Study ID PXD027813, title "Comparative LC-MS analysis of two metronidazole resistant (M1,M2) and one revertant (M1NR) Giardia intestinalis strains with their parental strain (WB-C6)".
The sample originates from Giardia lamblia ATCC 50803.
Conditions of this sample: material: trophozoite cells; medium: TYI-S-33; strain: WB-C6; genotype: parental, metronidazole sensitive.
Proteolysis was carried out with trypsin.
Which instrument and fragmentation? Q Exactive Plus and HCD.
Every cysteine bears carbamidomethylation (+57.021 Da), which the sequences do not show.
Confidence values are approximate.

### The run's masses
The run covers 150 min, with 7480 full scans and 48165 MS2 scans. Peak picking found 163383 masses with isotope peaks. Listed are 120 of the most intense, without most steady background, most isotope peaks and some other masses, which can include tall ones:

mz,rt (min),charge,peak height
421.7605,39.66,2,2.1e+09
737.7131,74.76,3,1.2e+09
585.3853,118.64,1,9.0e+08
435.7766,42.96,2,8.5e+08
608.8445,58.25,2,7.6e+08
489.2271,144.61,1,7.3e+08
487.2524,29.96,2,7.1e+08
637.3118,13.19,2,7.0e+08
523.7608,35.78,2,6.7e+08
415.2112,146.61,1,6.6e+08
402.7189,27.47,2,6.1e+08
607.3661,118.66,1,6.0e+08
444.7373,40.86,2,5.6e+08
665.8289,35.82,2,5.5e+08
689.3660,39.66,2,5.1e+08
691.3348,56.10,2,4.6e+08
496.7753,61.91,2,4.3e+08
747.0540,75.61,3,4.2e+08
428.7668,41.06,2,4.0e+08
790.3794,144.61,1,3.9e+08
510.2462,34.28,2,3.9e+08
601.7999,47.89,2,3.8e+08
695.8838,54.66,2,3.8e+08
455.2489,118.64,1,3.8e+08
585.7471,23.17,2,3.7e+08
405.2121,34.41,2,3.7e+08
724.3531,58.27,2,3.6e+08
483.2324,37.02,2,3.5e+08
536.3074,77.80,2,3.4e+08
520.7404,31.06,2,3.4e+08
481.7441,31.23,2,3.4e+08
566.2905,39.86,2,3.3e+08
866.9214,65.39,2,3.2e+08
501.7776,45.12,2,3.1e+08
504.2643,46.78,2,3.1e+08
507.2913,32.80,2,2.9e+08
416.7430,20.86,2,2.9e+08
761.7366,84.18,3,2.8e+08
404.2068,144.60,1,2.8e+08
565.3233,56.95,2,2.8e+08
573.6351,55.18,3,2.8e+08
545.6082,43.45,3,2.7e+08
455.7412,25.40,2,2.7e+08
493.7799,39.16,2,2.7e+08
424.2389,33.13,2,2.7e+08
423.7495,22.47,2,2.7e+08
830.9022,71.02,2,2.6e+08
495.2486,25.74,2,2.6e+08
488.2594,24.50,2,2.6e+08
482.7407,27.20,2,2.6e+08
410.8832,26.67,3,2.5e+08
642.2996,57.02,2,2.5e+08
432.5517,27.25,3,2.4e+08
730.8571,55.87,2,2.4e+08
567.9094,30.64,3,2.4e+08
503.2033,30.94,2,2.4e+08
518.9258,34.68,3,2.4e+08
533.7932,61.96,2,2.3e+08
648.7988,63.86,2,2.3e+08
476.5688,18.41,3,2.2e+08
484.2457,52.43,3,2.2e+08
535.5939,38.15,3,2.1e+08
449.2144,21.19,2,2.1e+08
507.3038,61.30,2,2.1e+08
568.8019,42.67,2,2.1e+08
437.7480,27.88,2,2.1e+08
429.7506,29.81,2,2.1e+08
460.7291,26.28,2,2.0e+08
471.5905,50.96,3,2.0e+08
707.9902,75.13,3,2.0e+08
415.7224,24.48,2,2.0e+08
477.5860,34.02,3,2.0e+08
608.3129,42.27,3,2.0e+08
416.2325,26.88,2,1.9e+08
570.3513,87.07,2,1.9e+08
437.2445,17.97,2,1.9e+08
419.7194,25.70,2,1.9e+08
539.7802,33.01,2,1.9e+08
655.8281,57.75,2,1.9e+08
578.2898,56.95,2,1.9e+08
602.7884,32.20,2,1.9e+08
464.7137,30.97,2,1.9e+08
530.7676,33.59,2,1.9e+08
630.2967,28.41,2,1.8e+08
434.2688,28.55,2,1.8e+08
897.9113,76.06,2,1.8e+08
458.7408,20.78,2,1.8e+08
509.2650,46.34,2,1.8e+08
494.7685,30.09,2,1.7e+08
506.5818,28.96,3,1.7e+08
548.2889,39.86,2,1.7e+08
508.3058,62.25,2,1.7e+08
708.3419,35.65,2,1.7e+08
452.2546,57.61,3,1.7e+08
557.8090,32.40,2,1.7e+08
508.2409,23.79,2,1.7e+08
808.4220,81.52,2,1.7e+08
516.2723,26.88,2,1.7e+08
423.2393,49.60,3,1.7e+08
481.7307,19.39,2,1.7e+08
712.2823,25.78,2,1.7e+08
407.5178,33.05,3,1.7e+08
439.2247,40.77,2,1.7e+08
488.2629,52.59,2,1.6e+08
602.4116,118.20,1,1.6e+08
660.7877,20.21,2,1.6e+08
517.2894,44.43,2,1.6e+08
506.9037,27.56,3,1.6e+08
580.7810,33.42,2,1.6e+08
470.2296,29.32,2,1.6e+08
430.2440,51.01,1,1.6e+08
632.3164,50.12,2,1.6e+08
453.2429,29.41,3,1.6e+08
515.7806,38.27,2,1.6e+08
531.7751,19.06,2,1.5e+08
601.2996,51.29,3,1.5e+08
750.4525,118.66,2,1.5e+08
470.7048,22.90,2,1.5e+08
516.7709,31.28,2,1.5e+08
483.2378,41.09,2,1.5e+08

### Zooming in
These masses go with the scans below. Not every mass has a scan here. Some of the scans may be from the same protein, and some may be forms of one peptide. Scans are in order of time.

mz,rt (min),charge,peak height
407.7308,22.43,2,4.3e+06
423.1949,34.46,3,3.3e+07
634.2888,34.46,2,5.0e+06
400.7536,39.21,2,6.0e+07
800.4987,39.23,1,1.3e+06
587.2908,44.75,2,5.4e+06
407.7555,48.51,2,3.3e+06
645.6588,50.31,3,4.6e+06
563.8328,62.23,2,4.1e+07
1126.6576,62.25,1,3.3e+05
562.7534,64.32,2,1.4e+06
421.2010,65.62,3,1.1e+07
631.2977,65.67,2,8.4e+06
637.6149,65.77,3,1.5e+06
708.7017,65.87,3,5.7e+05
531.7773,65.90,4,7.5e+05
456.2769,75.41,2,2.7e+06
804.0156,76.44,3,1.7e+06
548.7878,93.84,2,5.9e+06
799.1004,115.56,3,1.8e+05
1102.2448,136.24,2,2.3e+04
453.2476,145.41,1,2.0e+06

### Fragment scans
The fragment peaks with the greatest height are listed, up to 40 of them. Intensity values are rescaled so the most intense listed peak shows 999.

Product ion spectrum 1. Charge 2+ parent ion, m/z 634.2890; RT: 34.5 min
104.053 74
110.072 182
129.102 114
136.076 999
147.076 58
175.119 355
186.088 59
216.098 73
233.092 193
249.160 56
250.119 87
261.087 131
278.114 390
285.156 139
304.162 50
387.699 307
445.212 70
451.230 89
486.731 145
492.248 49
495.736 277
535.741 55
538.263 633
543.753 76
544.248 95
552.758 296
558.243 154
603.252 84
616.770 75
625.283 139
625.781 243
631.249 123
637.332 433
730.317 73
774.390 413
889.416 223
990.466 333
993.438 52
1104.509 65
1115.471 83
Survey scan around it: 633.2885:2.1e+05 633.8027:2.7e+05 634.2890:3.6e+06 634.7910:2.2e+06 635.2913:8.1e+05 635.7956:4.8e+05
Peak assignments:
* 175.119 = y1
* 304.162 = y2
* 451.230 = y3
* 538.263 = y4
* 637.332 = y5
* 774.390 = y6
* 387.699 = y6++
* 889.416 = y7
* 445.212 = y7++
* 990.466 = y8
* 495.736 = y8++
* 1104.509 = y9
* 552.758 = y9++
* 278.114 = b2
* 631.249 = b5
* 730.317 = b6
* 486.731 = y8-H2O++
* 543.753 = y9-H2O++
* 544.248 = y9-NH3++
* 261.087 = b2-NH3
* 250.119 = a2
* 603.252 = a5
* 625.283 = precursor-H2O++
* 625.781 = precursor-NH3++
* 216.098 = internal NT
* 110.072 = imm H
* 136.076 = imm Y
Candidate peptides:
* YNTDHVSFER | 0.99

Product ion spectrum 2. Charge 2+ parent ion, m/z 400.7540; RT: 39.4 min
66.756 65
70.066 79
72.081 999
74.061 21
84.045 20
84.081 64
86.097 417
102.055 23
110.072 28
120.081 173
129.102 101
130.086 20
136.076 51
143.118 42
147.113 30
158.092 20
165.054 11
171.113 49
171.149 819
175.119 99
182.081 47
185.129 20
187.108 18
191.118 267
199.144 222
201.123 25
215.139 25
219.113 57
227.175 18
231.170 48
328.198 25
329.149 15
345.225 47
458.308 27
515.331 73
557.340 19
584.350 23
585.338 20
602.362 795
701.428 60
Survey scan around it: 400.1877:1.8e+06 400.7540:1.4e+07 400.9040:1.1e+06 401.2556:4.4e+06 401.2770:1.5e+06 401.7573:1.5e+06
Peak assignments:
* 175.119 = y1
* 345.225 = y3
* 458.308 = y4
* 515.331 = y5
* 602.362 = y6
* 701.428 = y7
* 199.144 = b2
* 158.092 = y1-NH3
* 328.198 = y3-NH3
* 584.350 = y6-H2O
* 585.338 = y6-NH3
* 171.149 = a2
* 143.118 = internal GL-CO
* 171.113 = internal GL
* 187.108 = internal VS
* 72.081 = imm V
* 86.097 = imm L/I
Candidate peptides:
* VVSGLGLR | 0.98

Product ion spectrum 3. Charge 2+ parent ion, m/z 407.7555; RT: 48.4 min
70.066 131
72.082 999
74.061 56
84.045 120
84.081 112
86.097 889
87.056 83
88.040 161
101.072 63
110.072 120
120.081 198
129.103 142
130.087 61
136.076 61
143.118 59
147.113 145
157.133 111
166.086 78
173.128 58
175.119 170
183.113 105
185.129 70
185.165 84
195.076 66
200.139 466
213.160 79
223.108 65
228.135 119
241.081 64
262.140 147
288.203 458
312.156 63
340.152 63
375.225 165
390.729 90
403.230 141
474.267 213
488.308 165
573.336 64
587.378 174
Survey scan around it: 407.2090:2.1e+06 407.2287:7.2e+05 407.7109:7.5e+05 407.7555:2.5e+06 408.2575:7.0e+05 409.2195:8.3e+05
Peak assignments:
* 147.113 = y1
* 262.140 = y2
* 375.225 = y3
* 488.308 = y4
* 587.378 = y5
* 228.135 = b2
* 129.103 = y1-H2O
* 130.087 = y1-NH3
* 87.056 = a1
* 200.139 = a2
* 185.165 = internal LV-CO
* 213.160 = internal LV
* 72.082 = imm V
* 84.081 = imm K-NH3
* 86.097 = imm L/I
* 88.040 = imm D
Candidate peptides:
* NLVILDK | 0.99

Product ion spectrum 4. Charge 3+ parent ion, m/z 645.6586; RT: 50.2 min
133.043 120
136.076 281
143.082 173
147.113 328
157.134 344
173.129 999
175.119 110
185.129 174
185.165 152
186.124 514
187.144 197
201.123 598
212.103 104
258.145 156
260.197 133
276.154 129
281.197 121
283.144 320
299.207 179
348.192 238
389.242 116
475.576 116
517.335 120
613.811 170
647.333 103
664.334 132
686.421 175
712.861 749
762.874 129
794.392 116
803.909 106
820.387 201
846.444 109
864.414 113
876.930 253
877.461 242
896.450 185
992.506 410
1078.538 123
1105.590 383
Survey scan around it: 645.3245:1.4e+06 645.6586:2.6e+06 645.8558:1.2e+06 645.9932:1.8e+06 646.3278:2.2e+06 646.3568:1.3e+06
Peak assignments:
* 147.113 = y1
* 260.197 = y2
* 517.335 = y5
* 613.811 = y12++
* 664.334 = y13++
* 712.861 = y14++
* 794.392 = y15++
* 201.123 = b2
* 348.192 = b3
* 173.129 = a2
* 258.145 = internal TGV
* 136.076 = imm Y
Candidate peptides:
* TVFYPTSGGQQHDTGVLK | 0.90

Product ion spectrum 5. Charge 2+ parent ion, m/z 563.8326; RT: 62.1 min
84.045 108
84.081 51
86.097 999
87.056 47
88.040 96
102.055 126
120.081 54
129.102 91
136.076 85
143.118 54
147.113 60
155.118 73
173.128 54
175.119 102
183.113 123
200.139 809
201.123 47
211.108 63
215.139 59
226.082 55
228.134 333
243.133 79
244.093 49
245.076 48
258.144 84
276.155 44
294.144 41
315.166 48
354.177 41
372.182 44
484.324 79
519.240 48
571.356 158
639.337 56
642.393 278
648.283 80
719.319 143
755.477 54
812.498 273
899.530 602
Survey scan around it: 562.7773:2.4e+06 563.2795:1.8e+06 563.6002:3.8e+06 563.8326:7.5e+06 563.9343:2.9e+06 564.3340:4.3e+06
Peak assignments:
* 175.119 = y1
* 484.324 = y4
* 571.356 = y5
* 642.393 = y6
* 755.477 = y7
* 812.498 = y8
* 899.530 = y9
* 228.134 = b2
* 315.166 = b3
* 211.108 = b2-NH3
* 354.177 = b4-H2O
* 87.056 = a1
* 200.139 = a2
* 173.128 = internal LS-CO
* 183.113 = internal LS-H2O
* 201.123 = internal LS
* 258.144 = internal LSG
* 86.097 = imm L/I
Candidate peptides:
* NLSGLASPVLR | 0.99

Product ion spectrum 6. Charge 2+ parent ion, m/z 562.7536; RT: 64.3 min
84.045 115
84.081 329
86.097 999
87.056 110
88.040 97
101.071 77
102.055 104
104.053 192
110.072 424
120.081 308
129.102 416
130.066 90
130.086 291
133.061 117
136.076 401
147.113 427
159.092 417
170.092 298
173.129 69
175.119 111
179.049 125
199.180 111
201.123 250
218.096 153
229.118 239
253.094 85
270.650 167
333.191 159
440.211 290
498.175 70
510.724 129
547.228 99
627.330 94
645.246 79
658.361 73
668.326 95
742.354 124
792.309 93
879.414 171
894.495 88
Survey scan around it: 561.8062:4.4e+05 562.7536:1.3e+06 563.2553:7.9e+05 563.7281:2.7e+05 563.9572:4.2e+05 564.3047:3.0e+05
Peak assignments:
* 147.113 = y1
* 333.191 = y2
* 627.330 = y4
* 742.354 = y5
* 879.414 = y6
* 440.211 = y6++
* 498.175 = b4
* 645.246 = b5
* 792.309 = b6
* 129.102 = y1-H2O
* 130.086 = y1-NH3
* 87.056 = a1
* 218.096 = a2
* 253.094 = internal HD
* 547.228 = internal HDFF
* 84.081 = imm K-NH3
* 88.040 = imm D
* 104.053 = imm M
* 110.072 = imm H
* 120.081 = imm F
* 159.092 = imm W
Candidate peptides:
* NMHDFFWK | 0.99

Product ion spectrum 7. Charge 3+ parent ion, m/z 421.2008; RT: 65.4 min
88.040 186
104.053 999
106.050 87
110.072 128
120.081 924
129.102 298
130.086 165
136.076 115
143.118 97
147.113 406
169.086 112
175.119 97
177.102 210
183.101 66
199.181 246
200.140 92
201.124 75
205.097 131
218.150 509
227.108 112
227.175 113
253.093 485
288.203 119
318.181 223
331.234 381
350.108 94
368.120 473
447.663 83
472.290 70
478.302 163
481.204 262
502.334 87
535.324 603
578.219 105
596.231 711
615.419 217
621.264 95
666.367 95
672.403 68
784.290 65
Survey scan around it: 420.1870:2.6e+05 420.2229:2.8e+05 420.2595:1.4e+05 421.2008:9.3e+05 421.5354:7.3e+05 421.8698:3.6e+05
Peak assignments:
* 147.113 = y1
* 218.150 = y2
* 331.234 = y3
* 478.302 = y4
* 535.324 = y5
* 666.367 = y6
* 253.093 = b2
* 368.120 = b3
* 481.204 = b4
* 596.231 = b5
* 784.290 = b7
* 129.102 = y1-H2O
* 130.086 = y1-NH3
* 200.140 = y2-H2O
* 201.124 = y2-NH3
* 350.108 = b3-H2O
* 578.219 = b5-H2O
* 88.040 = a1
* 177.102 = internal GF-CO
* 205.097 = internal GF
* 318.181 = internal GFL
* 104.053 = imm M
* 110.072 = imm H
* 120.081 = imm F
Candidate peptides:
* DHDIDMGFLAK | 0.99

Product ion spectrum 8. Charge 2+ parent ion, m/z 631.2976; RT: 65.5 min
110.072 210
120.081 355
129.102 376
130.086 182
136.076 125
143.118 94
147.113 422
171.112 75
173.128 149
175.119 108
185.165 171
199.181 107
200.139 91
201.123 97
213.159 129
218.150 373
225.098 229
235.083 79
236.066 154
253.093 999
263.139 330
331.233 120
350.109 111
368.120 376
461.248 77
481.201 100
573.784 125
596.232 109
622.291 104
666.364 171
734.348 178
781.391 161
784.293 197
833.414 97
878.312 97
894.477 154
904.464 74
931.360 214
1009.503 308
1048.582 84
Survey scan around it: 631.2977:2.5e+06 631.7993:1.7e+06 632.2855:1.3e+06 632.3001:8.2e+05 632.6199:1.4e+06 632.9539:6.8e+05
Same neutral mass as scan 7, in a different charge state and at about the same time. Shared peaks include that scan's b3, b4, b5, b7, y1, y2, y3 and y6.
Peak assignments:
* 147.113 = y1
* 218.150 = y2
* 331.233 = y3
* 666.364 = y6
* 781.391 = y7
* 894.477 = y8
* 1009.503 = y9
* 573.784 = y10++
* 253.093 = b2
* 368.120 = b3
* 481.201 = b4
* 596.232 = b5
* 784.293 = b7
* 931.360 = b8
* 129.102 = y1-H2O
* 130.086 = y1-NH3
* 200.139 = y2-H2O
* 201.123 = y2-NH3
* 235.083 = b2-H2O
* 350.109 = b3-H2O
* 225.098 = a2
* 622.291 = precursor-H2O++
* 110.072 = imm H
* 120.081 = imm F
Candidate peptides:
* DHDIDMGFLAK | 0.99

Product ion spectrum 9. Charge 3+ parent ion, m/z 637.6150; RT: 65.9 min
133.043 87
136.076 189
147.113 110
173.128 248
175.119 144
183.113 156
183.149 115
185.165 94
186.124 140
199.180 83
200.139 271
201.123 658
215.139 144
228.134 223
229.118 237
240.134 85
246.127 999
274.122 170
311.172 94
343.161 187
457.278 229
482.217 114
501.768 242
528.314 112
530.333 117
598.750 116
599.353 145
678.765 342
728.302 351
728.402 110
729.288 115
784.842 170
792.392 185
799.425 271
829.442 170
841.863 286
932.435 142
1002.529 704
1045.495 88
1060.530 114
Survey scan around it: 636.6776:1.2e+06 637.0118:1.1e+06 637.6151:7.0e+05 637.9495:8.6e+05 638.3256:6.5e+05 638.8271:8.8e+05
Peak assignments:
* 175.119 = y1
* 482.217 = y3
* 598.750 = y9++
* 678.765 = y10++
* 728.302 = y11++
* 784.842 = y12++
* 841.863 = y13++
* 229.118 = b2
* 343.161 = b3
* 201.123 = a2
* 133.043 = imm C(cam)
Candidate peptides:
* DLNLVCGPCREDFCR | 0.99

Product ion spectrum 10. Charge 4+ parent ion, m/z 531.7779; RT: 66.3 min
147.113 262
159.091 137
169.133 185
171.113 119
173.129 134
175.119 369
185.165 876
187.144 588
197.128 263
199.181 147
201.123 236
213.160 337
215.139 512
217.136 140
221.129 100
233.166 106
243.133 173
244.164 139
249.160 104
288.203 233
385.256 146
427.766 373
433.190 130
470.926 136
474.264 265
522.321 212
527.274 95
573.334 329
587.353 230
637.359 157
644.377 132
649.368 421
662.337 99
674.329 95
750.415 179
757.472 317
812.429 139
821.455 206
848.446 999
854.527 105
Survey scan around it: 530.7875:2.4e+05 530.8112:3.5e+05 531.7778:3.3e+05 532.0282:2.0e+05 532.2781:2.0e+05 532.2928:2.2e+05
Peak assignments:
* 175.119 = y1
* 288.203 = y2
* 385.256 = y3
* 757.472 = y6
* 854.527 = y7
* 427.766 = y7++
* 637.359 = y12++
* 470.926 = y13+++
* 527.274 = precursor-H2O++++
Candidate peptides:
* QDLEEVHGAGSFPPFKPLR | 0.90

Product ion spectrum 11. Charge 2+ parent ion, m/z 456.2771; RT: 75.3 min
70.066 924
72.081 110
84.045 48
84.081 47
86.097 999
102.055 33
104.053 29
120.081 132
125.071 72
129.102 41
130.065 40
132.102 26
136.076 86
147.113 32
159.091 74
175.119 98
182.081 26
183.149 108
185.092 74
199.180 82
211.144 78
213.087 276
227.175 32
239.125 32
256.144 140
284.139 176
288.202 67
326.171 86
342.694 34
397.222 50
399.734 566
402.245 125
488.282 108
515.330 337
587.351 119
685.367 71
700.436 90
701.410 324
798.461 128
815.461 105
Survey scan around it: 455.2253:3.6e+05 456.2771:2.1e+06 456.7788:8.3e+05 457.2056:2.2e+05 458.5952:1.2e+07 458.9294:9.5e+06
Peak assignments:
* 175.119 = y1
* 402.245 = y3
* 515.330 = y4
* 701.410 = y5
* 798.461 = y6
* 399.734 = y6++
* 211.144 = b2
* 397.222 = b3
* 342.694 = y5-NH3++
* 183.149 = a2
* 199.180 = internal LL-CO
* 227.175 = internal LL
* 256.144 = internal PW-CO
* 284.139 = internal PW
* 70.066 = imm P
* 86.097 = imm L/I
* 159.091 = imm W
Candidate peptides:
* IPWLLNR | 0.99

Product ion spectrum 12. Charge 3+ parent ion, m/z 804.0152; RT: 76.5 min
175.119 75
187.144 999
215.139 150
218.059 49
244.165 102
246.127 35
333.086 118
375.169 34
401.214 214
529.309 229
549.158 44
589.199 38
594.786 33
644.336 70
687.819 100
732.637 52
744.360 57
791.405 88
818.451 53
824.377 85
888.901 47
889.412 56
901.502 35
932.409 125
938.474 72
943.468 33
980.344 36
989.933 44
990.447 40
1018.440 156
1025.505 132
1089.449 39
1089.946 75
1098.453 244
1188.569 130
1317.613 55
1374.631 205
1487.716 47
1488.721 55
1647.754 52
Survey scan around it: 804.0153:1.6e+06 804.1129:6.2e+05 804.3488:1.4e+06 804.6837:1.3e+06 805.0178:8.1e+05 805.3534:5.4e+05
Peak assignments:
* 175.119 = y1
* 401.214 = y3
* 529.309 = y4
* 644.336 = y5
* 791.405 = y6
* 938.474 = y7
* 1025.505 = y8
* 1188.569 = y9
* 594.786 = y9++
* 1317.613 = y10
* 1374.631 = y11
* 687.819 = y11++
* 1487.716 = y12
* 744.360 = y12++
* 1647.754 = y13
* 824.377 = y13++
* 888.901 = y14++
* 932.409 = y15++
* 989.933 = y16++
* 1018.440 = y17++
* 1098.453 = y18++
* 732.637 = y18+++
* 215.139 = b2
* 375.169 = b3
* 1089.449 = y18-H2O++
* 1089.946 = y18-NH3++
* 187.144 = a2
* 218.059 = internal CG
* 333.086 = internal CGD
* 1488.721 = y12 isotope
Candidate peptides:
* TICGDSECLGEYSFFDKPER | 0.99

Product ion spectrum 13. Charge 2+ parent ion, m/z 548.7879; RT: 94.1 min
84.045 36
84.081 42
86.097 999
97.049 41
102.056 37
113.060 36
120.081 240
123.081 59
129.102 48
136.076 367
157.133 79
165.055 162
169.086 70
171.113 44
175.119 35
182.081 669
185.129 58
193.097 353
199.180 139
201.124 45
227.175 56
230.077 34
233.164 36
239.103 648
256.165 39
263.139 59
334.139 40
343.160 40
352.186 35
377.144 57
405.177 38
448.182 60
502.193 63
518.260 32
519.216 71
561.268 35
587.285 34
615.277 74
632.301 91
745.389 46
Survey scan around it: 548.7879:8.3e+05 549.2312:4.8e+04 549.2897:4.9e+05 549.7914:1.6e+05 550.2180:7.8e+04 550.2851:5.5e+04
Peak assignments:
* 182.081 = y1
* 239.103 = y2
* 352.186 = y3
* 227.175 = b2
* 745.389 = b7
* 199.180 = a2
* 157.133 = internal AI-CO
* 171.113 = internal IG
* 185.129 = internal AI
* 230.077 = internal ND
* 256.165 = internal AAI
* 334.139 = internal DFA
* 343.160 = internal IND
* 377.144 = internal NDF
* 405.177 = internal DFAA
* 448.182 = internal NDFA
* 86.097 = imm L/I
* 120.081 = imm F
* 136.076 = imm Y
Candidate peptides:
* LINDFAAIGY | 0.50
* other | 0.50

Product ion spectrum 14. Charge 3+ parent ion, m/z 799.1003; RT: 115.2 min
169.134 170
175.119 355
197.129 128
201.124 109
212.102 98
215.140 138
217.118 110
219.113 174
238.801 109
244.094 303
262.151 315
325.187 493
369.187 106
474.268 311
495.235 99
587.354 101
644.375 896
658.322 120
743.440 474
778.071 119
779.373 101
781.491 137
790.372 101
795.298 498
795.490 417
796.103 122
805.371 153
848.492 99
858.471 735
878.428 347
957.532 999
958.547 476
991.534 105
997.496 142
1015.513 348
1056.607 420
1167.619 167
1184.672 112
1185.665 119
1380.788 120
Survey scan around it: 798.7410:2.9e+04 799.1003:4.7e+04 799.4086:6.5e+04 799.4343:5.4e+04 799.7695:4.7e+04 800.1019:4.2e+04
Peak assignments:
* 175.119 = y1
* 474.268 = y4
* 587.354 = y5
* 644.375 = y6
* 743.440 = y7
* 858.471 = y8
* 957.532 = y9
* 1056.607 = y10
* 1184.672 = y11
* 1380.788 = y13
* 219.113 = b2
* 805.371 = b8
* 1015.513 = b10
* 958.547 = y18-H2O++
* 658.322 = b7-H2O
* 997.496 = b10-H2O
* 169.134 = internal PV-CO
* 197.129 = internal PV
* 215.140 = internal TI
* 244.094 = internal ADG
* 325.187 = internal PVQ
Candidate peptides:
* AFADGTIEPLPVQVVDVGIGLER | 0.99

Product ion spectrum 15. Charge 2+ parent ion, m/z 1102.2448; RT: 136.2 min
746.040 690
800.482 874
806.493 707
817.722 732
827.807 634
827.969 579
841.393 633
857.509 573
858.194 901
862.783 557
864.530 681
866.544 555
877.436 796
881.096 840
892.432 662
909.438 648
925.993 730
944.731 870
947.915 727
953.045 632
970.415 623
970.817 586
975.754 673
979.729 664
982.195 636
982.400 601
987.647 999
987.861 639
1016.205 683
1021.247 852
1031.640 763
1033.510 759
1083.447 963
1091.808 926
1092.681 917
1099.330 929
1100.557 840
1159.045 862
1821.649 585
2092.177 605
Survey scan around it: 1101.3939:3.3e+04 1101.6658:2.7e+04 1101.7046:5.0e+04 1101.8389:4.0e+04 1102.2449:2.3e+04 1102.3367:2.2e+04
Peak assignments: -
Candidate peptides: no confident match

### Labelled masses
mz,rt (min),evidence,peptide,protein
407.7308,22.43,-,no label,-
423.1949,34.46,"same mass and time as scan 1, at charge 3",YNTDHVSFER,Glucokinase (E2RU42)
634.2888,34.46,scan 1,YNTDHVSFER,Glucokinase (E2RU42)
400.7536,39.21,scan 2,VVSGLGLR,Glucokinase (E2RU42)
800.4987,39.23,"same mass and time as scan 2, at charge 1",VVSGLGLR,Glucokinase (E2RU42)
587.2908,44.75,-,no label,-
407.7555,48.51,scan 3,NLVILDK,Alanine--tRNA ligase (A8BWP7)
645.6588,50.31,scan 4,TVFYPTSGGQQHDTGVLK,Alanine--tRNA ligase (A8BWP7)
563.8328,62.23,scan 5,NLSGLASPVLR,Glucokinase (E2RU42)
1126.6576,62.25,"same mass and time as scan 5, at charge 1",NLSGLASPVLR,Glucokinase (E2RU42)
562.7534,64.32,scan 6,NMHDFFWK,Glucokinase (E2RU42)
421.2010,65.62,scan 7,DHDIDMGFLAK,Glucokinase (E2RU42)
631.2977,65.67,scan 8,DHDIDMGFLAK,Glucokinase (E2RU42)
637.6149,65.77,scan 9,DLNLVCGPCREDFCR,Glucokinase (E2RU42)
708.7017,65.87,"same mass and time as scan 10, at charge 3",QDLEEVHGAGSFPPFKPLR,Alanine--tRNA ligase (A8BWP7)
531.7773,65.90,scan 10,QDLEEVHGAGSFPPFKPLR,Alanine--tRNA ligase (A8BWP7)
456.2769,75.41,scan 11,IPWLLNR,Alanine--tRNA ligase (A8BWP7)
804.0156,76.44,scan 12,TICGDSECLGEYSFFDKPER,Alanine--tRNA ligase (A8BWP7)
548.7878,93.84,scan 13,LINDFAAIGY (uncertain),"Glucokinase (E2RU42), if the peptide is right"
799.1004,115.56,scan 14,AFADGTIEPLPVQVVDVGIGLER,Alanine--tRNA ligase (A8BWP7)
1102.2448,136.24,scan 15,no label,-
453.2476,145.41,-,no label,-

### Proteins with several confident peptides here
- Scans 1, 2, 5, 6, 7, 8 and 9: 6 peptides of Glucokinase (GL50803_008826, E2RU42). These scans cover residues 193-229, 236-246 and 292-306 of its 343 residues. Scan 13 may belong here too.
- Scans 3, 4, 10, 11, 12 and 14: 6 peptides of Alanine--tRNA ligase (GL50803_0096460, A8BWP7). These scans cover residues 62-81, 248-277, 419-437 and 565-589 of its 969 residues.